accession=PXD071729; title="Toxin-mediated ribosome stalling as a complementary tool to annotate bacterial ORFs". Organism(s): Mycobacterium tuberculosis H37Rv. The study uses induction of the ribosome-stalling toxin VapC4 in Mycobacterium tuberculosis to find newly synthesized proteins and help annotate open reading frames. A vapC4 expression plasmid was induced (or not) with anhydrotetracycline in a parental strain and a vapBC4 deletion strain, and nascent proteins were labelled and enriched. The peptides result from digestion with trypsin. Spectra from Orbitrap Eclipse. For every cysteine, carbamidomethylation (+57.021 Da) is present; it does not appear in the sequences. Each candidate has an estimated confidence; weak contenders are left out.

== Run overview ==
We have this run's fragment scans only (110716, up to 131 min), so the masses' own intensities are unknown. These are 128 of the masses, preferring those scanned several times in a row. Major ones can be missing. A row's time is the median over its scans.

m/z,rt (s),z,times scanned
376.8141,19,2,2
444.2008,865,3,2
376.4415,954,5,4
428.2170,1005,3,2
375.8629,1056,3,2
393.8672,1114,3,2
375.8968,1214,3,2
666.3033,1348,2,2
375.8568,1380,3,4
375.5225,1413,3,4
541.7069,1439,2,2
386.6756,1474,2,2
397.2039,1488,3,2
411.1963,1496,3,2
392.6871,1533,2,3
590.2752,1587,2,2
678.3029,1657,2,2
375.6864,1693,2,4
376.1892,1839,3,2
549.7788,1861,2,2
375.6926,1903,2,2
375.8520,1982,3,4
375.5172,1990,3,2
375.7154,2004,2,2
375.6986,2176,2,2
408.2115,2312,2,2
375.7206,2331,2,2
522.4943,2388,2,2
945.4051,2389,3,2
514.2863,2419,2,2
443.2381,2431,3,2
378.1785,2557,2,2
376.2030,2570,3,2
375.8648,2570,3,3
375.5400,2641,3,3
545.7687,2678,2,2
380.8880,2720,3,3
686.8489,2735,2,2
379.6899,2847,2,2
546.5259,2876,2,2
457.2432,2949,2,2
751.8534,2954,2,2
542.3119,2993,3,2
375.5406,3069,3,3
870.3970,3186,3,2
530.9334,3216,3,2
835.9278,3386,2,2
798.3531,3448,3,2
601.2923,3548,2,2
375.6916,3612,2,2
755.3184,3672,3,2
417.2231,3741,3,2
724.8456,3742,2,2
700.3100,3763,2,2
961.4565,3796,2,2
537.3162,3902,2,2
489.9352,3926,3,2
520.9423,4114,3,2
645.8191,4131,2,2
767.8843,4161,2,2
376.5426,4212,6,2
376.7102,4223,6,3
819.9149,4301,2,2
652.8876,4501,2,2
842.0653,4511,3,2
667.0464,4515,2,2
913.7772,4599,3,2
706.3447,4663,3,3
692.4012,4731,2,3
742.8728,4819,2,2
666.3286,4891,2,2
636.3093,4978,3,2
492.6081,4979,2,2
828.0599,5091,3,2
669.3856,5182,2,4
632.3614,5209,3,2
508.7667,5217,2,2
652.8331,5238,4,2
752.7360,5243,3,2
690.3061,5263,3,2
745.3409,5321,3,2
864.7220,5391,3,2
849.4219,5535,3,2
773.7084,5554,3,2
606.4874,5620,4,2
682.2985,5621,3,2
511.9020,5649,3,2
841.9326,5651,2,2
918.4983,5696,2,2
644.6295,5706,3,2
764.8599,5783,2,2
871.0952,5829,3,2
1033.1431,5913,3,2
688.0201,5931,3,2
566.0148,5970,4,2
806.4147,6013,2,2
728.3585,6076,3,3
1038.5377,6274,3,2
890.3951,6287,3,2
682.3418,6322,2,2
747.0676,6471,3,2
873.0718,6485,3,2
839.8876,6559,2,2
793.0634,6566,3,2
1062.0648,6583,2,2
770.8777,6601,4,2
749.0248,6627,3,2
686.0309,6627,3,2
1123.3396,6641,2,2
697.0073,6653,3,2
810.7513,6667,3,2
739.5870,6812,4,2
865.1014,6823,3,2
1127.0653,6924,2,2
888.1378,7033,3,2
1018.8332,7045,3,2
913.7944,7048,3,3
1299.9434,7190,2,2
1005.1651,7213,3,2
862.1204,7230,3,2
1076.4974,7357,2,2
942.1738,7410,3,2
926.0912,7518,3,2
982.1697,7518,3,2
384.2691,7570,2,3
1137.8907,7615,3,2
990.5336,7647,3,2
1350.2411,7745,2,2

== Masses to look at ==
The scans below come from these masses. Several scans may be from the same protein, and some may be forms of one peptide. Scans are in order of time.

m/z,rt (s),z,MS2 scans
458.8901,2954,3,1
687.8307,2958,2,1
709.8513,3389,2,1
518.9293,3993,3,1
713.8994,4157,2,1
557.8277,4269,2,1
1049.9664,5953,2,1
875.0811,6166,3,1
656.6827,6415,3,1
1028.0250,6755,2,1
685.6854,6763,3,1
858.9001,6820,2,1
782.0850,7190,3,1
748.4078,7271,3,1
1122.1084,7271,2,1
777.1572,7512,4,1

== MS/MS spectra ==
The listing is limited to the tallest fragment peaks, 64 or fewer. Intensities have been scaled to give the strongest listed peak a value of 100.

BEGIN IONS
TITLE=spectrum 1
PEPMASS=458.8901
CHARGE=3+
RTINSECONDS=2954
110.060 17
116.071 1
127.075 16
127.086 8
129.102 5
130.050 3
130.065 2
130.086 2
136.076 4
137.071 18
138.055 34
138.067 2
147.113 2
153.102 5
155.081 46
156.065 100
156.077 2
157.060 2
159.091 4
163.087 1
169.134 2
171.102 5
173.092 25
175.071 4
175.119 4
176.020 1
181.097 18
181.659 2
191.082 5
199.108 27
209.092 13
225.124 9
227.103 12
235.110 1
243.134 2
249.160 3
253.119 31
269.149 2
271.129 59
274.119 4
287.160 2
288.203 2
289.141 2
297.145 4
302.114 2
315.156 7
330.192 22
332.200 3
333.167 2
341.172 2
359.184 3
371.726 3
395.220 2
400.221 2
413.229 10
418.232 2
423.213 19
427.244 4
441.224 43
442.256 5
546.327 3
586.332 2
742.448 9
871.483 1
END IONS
Best match: DSDWEPVKEAAK
Reliability: strong
Alternatives: nothing close
Source protein: Type 1 encapsulin shell protein (enc, I6WZG6)
Assignments:
147.113 → y1
418.232 → y4
546.327 → y5
742.448 → y7
371.726 → y7++
871.483 → y8
129.102 → y1-H2O
130.086 → y1-NH3
400.221 → y4-H2O
427.244 → y8-H2O++
175.071 → a2
159.091 → immonium W

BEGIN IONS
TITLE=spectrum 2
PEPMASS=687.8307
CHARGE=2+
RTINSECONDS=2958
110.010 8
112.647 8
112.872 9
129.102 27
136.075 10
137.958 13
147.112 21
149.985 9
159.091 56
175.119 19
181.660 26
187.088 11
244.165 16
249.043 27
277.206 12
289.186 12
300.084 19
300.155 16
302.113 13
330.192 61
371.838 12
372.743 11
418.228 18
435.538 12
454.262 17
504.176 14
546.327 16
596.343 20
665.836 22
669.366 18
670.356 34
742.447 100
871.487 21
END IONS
The same neutral mass as scan 1, at another charge and at about the same time. The peaks in common include scan 1's y1, y4, y5, y7 and y8.
Best match: DSDWEPVKEAAK
Reliability: very strong
Alternatives: nothing close
Source protein: Type 1 encapsulin shell protein (enc, I6WZG6)
Assignments:
147.112 → y1
289.186 → y3
418.228 → y4
546.327 → y5
742.447 → y7
871.487 → y8
504.176 → b4
129.102 → y1-H2O
300.084 → b3-H2O
454.262 → int(EPVK)
596.343 → int(PVKEAA)
159.091 → immonium W

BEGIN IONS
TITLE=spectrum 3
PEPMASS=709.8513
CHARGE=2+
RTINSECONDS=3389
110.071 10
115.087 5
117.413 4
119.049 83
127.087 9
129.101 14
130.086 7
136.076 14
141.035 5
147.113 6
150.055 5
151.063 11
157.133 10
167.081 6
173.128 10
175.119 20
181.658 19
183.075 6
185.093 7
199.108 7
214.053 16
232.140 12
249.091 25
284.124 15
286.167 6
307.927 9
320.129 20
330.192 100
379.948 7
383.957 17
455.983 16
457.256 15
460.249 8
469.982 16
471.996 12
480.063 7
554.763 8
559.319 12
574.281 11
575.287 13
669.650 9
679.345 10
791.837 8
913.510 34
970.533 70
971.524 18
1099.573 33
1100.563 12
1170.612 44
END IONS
Best match: TM(ox)AEGPGSIVVEGR
Reliability: very strong
Alternatives: nothing close
Source protein: Cytidylate kinase (cmk, P9WPA9)
Assignments:
175.119 → y1
232.140 → y2
460.249 → y4
559.319 → y5
913.510 → y9
457.256 → y9++
970.533 → y10
1099.573 → y11
1170.612 → y12
249.091 → b2
320.129 → b3
185.093 → b2-CH4SO
284.124 → int(EGP)

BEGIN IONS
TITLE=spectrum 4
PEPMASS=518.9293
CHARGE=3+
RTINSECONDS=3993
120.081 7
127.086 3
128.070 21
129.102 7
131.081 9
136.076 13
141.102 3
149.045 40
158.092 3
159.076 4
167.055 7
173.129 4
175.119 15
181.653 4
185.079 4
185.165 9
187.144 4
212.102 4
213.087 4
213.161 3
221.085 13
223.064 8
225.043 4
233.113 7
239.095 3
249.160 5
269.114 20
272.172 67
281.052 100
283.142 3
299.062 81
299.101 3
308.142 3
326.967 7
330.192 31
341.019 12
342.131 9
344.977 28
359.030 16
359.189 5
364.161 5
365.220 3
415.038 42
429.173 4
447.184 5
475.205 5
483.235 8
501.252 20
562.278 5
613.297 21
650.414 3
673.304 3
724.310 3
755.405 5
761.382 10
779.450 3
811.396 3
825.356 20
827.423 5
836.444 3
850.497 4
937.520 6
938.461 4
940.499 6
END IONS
Best match: SASSNPALTLPEDPR
Reliability: very strong
Alternatives: nothing close
Source protein: Type 1 encapsulin shell protein (enc, I6WZG6)
Assignments:
175.119 → y1
272.172 → y2
613.297 → y5
827.423 → y7
159.076 → b2
447.184 → b5
158.092 → y1-NH3
429.173 → b5-H2O
811.396 → b9-H2O
131.081 → a2

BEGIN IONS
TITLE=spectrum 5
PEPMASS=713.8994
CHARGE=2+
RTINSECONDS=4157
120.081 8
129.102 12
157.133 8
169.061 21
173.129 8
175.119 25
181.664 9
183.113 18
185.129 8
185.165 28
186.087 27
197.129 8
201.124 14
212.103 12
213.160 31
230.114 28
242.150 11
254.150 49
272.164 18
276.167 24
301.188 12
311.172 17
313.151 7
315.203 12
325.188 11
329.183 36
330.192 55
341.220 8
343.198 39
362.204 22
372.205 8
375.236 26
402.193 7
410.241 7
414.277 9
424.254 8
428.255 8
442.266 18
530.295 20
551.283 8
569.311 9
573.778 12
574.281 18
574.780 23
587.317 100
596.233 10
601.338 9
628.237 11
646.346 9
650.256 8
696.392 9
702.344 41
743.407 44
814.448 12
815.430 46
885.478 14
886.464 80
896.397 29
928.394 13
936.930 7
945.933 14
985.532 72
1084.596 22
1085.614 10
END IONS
Best match: LSAAVVAIDGPAGTGK
Reliability: very strong
Alternatives: nothing close
Source protein: Cytidylate kinase (cmk, P9WPA9)
Assignments:
362.204 → y4
530.295 → y6
587.317 → y7
702.344 → y8
815.430 → y9
886.464 → y10
985.532 → y11
1084.596 → y12
201.124 → b2
272.164 → b3
343.198 → b4
442.266 → b5
129.102 → y1-H2O
569.311 → y7-H2O
183.113 → b2-H2O
254.150 → b3-H2O
325.188 → b4-H2O
424.254 → b5-H2O
173.129 → a2
315.203 → a4
157.133 → int(AI-CO)
185.129 → int(AI)
212.103 → int(SAA-H2O)
230.114 → int(SAA)
242.150 → int(AAV)
329.183 → int(SAAV)
341.220 → int(AAVV)

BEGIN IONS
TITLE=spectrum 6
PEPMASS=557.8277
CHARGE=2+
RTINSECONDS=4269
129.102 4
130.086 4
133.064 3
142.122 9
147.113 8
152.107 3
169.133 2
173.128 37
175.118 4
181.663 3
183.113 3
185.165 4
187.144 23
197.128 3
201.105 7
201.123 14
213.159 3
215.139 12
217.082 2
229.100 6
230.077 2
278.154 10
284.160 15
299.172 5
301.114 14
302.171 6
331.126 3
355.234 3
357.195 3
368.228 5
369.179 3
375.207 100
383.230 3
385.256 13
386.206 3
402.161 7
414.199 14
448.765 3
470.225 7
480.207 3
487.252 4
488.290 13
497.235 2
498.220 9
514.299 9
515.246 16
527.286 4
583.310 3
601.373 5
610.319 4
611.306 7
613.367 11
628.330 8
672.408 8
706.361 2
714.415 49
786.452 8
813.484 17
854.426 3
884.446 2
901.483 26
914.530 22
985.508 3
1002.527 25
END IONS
Best match: SLTVTVEPIR
Reliability: very strong
Alternatives: nothing close
Source protein: succinate dehydrogenase (sdhB, O53371)
Assignments:
175.118 → y1
385.256 → y3
514.299 → y4
613.367 → y5
714.415 → y6
813.484 → y7
914.530 → y8
201.123 → b2
302.171 → b3
368.228 → y3-NH3
448.765 → y8-H2O++
183.113 → b2-H2O
284.160 → b3-H2O
383.230 → b4-H2O
173.128 → a2
Looks chimeric with: ITDNALIPMK (2+, m/z 558.31): y1 147.113, b2 215.139, y2 278.154, y3 375.207, y4 488.290, b5 515.246, y5 601.373, b6 628.330, y6 672.408, y7 786.452, y8 901.483, y9 1002.527

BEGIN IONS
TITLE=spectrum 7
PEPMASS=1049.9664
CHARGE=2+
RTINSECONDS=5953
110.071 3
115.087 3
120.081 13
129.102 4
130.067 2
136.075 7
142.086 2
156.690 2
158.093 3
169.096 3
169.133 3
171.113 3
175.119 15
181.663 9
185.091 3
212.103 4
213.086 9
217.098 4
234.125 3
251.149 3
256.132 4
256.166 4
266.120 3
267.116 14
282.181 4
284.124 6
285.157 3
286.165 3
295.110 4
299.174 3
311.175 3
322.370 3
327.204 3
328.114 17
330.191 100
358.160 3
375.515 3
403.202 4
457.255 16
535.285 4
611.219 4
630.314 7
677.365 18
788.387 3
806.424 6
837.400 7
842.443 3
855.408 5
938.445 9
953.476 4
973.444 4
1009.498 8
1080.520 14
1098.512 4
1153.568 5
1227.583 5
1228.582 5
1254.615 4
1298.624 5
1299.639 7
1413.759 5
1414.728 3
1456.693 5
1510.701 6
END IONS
Best match: FNPDDPDAFAATGGWQSFR
Reliability: strong
Alternatives: nothing close
Source protein: succinate dehydrogenase (sdhB, O53371)
Assignments:
175.119 → y1
837.400 → y7
938.445 → y8
1080.520 → y10
1227.583 → y11
1298.624 → y12
1510.701 → y14
158.093 → y1-NH3
234.125 → a2
120.081 → immonium F
1228.582 → y11 isotope

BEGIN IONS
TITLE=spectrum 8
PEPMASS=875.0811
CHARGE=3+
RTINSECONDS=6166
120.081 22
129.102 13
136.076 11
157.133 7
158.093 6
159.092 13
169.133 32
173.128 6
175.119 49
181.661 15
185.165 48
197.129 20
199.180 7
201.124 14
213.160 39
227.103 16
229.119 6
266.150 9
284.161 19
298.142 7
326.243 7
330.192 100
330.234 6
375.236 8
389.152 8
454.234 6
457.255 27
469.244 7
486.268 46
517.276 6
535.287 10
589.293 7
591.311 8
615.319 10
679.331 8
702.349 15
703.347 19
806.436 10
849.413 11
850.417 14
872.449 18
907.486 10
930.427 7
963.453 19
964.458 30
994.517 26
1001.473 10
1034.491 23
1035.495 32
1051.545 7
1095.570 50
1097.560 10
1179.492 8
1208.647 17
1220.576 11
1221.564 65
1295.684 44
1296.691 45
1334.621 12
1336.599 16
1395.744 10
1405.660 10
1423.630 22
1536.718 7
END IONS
Best match: GGDFDLQLGTDVAIGYASHDTDTVR
Reliability: strong
Alternatives: nothing close
Source protein: Type 1 encapsulin shell protein (enc, I6WZG6)
Assignments:
175.119 → y1
375.236 → y3
591.311 → y5
930.427 → y8
1001.473 → y9
1221.564 → y11
1334.621 → y12
1405.660 → y13
703.347 → y13++
158.093 → y1-NH3
120.081 → immonium F
136.076 → immonium Y
Looks chimeric with: VLLSDWANFSEPVDR (2+, m/z 874.44): b2 213.160, b3 326.243, y4 486.268, y7 849.413, y8 963.453, y9 1034.491, y10 1220.576

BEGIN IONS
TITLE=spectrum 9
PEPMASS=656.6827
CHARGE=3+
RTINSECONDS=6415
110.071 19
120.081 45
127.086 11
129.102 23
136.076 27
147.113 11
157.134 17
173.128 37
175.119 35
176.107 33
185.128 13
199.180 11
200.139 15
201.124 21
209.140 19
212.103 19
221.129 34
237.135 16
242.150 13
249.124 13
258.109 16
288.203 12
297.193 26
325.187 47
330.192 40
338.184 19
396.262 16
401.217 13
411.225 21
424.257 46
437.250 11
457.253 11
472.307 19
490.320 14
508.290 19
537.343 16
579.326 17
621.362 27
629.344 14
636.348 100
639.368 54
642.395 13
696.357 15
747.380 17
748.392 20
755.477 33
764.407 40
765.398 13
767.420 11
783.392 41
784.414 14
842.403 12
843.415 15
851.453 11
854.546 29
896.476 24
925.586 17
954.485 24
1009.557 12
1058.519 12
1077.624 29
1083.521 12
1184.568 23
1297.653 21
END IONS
Best match: LAGVDGPYSVLLSADVYTK
Reliability: strong
Alternatives: nothing close
Source protein: Type 1 encapsulin shell protein (enc, I6WZG6)
Assignments:
147.113 → y1
411.225 → y3
696.357 → y6
783.392 → y7
896.476 → y8
1009.557 → y9
185.128 → b2
242.150 → b3
129.102 → y1-H2O
748.392 → y14-NH3++
842.403 → b9-H2O
157.134 → a2
136.076 → immonium Y
Looks chimeric with: AADMAVLSLLGPR (2+, m/z 657.37): y1 175.119, b3 258.109, y6 642.395, y7 755.477, y8 854.546, y9 925.586

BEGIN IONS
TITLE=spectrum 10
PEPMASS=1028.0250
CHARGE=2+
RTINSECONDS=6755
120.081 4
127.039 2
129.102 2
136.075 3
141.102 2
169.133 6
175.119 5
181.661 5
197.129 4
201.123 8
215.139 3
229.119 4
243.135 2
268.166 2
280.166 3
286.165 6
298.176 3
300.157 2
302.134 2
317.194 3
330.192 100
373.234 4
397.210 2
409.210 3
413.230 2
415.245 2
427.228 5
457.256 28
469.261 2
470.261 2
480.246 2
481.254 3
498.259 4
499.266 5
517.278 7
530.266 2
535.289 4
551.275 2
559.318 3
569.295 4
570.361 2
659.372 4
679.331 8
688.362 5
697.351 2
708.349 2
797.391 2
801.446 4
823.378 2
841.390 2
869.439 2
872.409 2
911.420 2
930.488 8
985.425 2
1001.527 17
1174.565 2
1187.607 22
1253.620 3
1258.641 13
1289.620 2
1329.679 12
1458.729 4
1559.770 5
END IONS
Best match: DLAPVTEAAWAEIELEAAR
Reliability: very strong
Alternatives: nothing close
Source protein: Type 1 encapsulin shell protein (enc, I6WZG6)
Assignments:
175.119 → y1
317.194 → y3
559.318 → y5
688.362 → y6
801.446 → y7
930.488 → y8
1001.527 → y9
1187.607 → y10
1258.641 → y11
1329.679 → y12
1458.729 → y13
1559.770 → y14
229.119 → b2
300.157 → b3
397.210 → b4
869.439 → y16-H2O++
708.349 → b7-H2O
201.123 → a2
268.166 → int(APV)
280.166 → int(PVT-H2O)
298.176 → int(PVT)
302.134 → int(TEA)
498.259 → int(PVTEA)
569.295 → int(PVTEAA)

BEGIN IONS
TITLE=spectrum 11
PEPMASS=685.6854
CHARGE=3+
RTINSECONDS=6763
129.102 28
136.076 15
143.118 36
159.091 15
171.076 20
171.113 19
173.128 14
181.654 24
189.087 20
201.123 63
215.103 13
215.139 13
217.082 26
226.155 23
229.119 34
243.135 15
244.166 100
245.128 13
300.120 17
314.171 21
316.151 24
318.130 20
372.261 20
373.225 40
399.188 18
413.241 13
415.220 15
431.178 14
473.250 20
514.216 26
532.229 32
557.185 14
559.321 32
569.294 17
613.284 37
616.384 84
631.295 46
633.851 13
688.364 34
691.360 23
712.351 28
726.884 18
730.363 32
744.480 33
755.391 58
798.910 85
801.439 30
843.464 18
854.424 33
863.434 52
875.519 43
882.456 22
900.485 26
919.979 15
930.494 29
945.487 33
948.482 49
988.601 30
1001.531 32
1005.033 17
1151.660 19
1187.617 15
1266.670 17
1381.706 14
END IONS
The same neutral mass as scan 10, at another charge and at about the same time. Shared peaks include scan 10's b2, y5, y6, y7, y8, y9 and y10.
Best match: DLAPVTEAAWAEIELEAAR
Reliability: strong
Alternatives: nothing close
Source protein: Type 1 encapsulin shell protein (enc, I6WZG6)
Assignments:
559.321 → y5
688.364 → y6
801.439 → y7
930.494 → y8
1001.531 → y9
1187.617 → y10
229.119 → b2
201.123 → a2
159.091 → immonium W
Looks chimeric with: TDTVDVVLGLESGADDYIMKPFKPK (4+, m/z 685.35): b2 217.082, y2 244.166, b3 318.130, y3 372.261, b5 532.229, y5 616.384, b6 631.295, b7 730.363, y6 744.480, y7 875.519, y8 988.601, y9 1151.660

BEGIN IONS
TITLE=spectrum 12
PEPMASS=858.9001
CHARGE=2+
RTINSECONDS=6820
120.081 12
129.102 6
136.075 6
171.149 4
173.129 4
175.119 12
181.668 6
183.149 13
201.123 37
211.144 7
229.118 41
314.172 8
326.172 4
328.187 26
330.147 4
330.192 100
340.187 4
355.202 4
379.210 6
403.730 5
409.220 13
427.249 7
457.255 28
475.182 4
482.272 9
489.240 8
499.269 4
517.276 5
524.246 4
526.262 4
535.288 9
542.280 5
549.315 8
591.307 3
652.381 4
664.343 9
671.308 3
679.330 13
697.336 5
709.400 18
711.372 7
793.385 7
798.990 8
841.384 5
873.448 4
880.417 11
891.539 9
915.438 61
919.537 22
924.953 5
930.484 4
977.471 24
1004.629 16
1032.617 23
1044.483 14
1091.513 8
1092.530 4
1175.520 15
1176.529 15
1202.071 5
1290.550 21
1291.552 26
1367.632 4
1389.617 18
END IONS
Best match: DLVVDMEPFFDAYR
Reliability: very strong
Alternatives: nothing close
Source protein: succinate dehydrogenase (sdhB, O53371)
Assignments:
175.119 → y1
409.220 → y3
524.246 → y4
671.308 → y5
915.438 → y7
1044.483 → y8
1175.520 → y9
1290.550 → y10
1389.617 → y11
229.118 → b2
328.187 → b3
542.280 → b5
201.123 → a2
314.172 → int(VVD)
475.182 → int(VDME)
120.081 → immonium F
136.075 → immonium Y
1176.529 → y9 isotope
1291.552 → y10 isotope
Looks chimeric with: RLPDGLGPLLPLEADGKPIDFENPSEDAVFGR (4+, m/z 859.45): y3 379.210, b4 482.272, y5 549.315, b6 652.381, y6 664.343, b7 709.400, y7 793.385, y8 880.417, b9 919.537, y9 977.471, b10 1032.617, y10 1091.513

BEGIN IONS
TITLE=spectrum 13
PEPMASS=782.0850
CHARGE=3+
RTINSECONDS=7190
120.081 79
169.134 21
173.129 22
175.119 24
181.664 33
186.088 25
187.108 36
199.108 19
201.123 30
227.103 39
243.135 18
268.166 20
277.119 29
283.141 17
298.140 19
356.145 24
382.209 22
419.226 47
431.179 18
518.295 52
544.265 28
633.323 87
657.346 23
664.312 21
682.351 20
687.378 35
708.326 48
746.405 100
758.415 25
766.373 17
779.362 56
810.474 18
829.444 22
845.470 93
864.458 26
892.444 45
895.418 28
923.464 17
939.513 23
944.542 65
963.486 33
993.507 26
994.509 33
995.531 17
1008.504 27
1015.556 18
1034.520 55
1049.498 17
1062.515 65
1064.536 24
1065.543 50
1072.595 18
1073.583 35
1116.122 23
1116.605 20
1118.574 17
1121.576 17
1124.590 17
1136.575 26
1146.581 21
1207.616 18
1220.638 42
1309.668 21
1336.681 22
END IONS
Best match: ANPVATGASLLEFEVVLDVGGTGK
Reliability: very strong
Alternatives: nothing close
Source protein: Heme oxygenase (mycobilin-producing) (mhuD, P9WKH3)
Assignments:
419.226 → y5
518.295 → y6
633.323 → y7
746.405 → y8
845.470 → y9
944.542 → y10
1073.583 → y11
186.088 → b2
283.141 → b3
382.209 → b4
682.351 → b8
1124.590 → b12
187.108 → y2-NH3
864.458 → b10-H2O
268.166 → int(PVA)
120.081 → immonium F
Looks chimeric with: AAISTLLETLDDFR (2+, m/z 782.91): y1 175.119, y6 766.373, y7 895.418, y8 1008.504, y11 1309.668

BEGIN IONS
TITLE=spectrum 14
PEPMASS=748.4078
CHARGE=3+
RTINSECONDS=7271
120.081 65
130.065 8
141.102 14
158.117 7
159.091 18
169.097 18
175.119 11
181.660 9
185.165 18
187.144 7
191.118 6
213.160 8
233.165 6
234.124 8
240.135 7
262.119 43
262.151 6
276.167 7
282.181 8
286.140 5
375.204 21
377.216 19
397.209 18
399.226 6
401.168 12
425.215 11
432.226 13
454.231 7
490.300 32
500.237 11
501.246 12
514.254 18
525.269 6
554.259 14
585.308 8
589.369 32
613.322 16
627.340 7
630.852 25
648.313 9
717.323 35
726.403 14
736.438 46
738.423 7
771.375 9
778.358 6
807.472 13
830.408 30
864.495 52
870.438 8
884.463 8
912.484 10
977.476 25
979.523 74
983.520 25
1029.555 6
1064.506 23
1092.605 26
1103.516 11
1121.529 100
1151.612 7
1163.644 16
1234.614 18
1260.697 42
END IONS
Best match: LVDGDIIWAPAIDGAFVLTTR
Reliability: very strong
Alternatives: nothing close
Source protein: Type 1 encapsulin shell protein (enc, I6WZG6)
Assignments:
175.119 → y1
276.167 → y2
377.216 → y3
490.300 → y4
589.369 → y5
736.438 → y6
807.472 → y7
864.495 → y8
979.523 → y9
1092.605 → y10
1163.644 → y11
1260.697 → y12
630.852 → y12++
213.160 → b2
500.237 → b5
613.322 → b6
726.403 → b7
912.484 → b8
983.520 → b9
1151.612 → b11
185.165 → a2
141.102 → int(AP-CO)
169.097 → int(AP)
240.135 → int(APA)
282.181 → int(PAI)
286.140 → int(GDI)
375.204 → int(GAFV)
397.209 → int(PAID)
399.226 → int(GDII)
401.168 → int(DGDI)
454.231 → int(PAIDG)
525.269 → int(PAIDGA)
120.081 → immonium F
159.091 → immonium W

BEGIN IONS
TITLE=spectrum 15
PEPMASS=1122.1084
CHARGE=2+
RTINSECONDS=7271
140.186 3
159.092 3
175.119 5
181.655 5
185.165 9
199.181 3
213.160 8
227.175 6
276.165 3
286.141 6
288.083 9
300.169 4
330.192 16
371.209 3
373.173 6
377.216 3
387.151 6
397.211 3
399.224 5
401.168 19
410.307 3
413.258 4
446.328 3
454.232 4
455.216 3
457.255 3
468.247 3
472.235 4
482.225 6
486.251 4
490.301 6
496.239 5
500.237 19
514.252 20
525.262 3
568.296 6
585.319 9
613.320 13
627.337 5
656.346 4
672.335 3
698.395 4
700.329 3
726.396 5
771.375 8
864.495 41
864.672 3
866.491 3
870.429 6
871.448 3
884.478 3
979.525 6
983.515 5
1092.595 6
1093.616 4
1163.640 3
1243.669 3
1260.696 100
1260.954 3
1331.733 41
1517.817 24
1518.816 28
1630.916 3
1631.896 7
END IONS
The same neutral mass as scan 14, at another charge and at about the same time. Shared peaks include scan 14's y2, y3, y4, y8, y9, y10, y11 and y12.
Best match: LVDGDIIWAPAIDGAFVLTTR
Reliability: very strong
Alternatives: nothing close
Source protein: Type 1 encapsulin shell protein (enc, I6WZG6)
Assignments:
175.119 → y1
276.165 → y2
377.216 → y3
490.301 → y4
864.495 → y8
979.525 → y9
1092.595 → y10
1163.640 → y11
1260.696 → y12
1331.733 → y13
1517.817 → y14
1630.916 → y15
213.160 → b2
500.237 → b5
613.320 → b6
726.396 → b7
983.515 → b9
1243.669 → y12-NH3
482.225 → b5-H2O
185.165 → a2
199.181 → int(II-CO)
227.175 → int(II)
286.141 → int(GDI)
288.083 → int(DGD)
300.169 → int(IW)
371.209 → int(IWA)
387.151 → int(VDGD)
397.211 → int(PAID)
399.224 → int(GDII)
401.168 → int(DGDI)
413.258 → int(IIW)
454.232 → int(PAIDG)
159.092 → immonium W
1518.816 → y14 isotope

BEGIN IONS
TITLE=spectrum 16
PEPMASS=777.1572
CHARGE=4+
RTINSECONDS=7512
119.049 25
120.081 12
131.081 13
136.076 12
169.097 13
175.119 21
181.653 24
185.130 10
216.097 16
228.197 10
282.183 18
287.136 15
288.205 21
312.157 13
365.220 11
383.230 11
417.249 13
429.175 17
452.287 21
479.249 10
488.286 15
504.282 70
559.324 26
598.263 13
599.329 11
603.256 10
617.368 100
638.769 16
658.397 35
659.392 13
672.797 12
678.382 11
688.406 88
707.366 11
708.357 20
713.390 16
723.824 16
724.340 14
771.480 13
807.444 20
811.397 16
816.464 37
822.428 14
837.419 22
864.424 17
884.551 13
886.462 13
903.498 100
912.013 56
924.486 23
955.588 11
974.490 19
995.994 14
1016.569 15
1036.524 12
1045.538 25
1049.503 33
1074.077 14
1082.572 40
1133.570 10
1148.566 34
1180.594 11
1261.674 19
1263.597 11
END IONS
Best match: SASSNPALTLPEDPREIPDVISQALSELR
Reliability: strong
Alternatives: nothing close
Source protein: Type 1 encapsulin shell protein (enc, I6WZG6)
Assignments:
175.119 → y1
288.205 → y2
417.249 → y3
504.282 → y4
617.368 → y5
688.406 → y6
816.464 → y7
903.498 → y8
912.013 → y16++
1082.572 → y19++
995.994 → b19++
1045.538 → b20++
886.462 → y8-NH3
429.175 → b5-H2O
811.397 → b9-H2O
924.486 → b10-H2O
1036.524 → b20-H2O++
131.081 → a2
169.097 → int(PA)
185.130 → int(AL)
282.183 → int(PAL)
287.136 → int(SQA)
312.157 → int(PDV)
383.230 → int(PALT)

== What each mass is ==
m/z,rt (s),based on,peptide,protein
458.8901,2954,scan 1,DSDWEPVKEAAK,enc
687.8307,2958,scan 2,DSDWEPVKEAAK,enc
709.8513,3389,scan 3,TM(ox)AEGPGSIVVEGR,cmk
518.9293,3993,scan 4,SASSNPALTLPEDPR,enc
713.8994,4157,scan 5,LSAAVVAIDGPAGTGK,cmk
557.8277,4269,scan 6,SLTVTVEPIR,sdhB
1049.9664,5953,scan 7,FNPDDPDAFAATGGWQSFR,sdhB
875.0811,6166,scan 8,GGDFDLQLGTDVAIGYASHDTDTVR,enc
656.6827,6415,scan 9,LAGVDGPYSVLLSADVYTK,enc
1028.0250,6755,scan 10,DLAPVTEAAWAEIELEAAR,enc
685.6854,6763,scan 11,DLAPVTEAAWAEIELEAAR,enc
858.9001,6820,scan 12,DLVVDMEPFFDAYR,sdhB
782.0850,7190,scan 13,ANPVATGASLLEFEVVLDVGGTGK,mhuD
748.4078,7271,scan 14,LVDGDIIWAPAIDGAFVLTTR,enc
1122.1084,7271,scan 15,LVDGDIIWAPAIDGAFVLTTR,enc
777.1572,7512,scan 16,SASSNPALTLPEDPREIPDVISQALSELR,enc

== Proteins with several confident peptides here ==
- Scans 1, 2, 4, 8, 9, 10, 11, 14, 15 and 16: 7 peptides of Type 1 encapsulin shell protein (enc, I6WZG6). These scans cover residues 7-25, 98-109, 133-180 and 198-243 of its 265 residues.
- Scans 3 and 5: 2 peptides of Cytidylate kinase (cmk, P9WPA9). These scans cover residues 4-19 and 120-133 of its 230 residues.
- Scans 6, 7 and 12: 3 peptides of succinate dehydrogenase (sdhB, O53371). These scans cover residues 31-49, 114-123 and 130-143 of its 263 residues.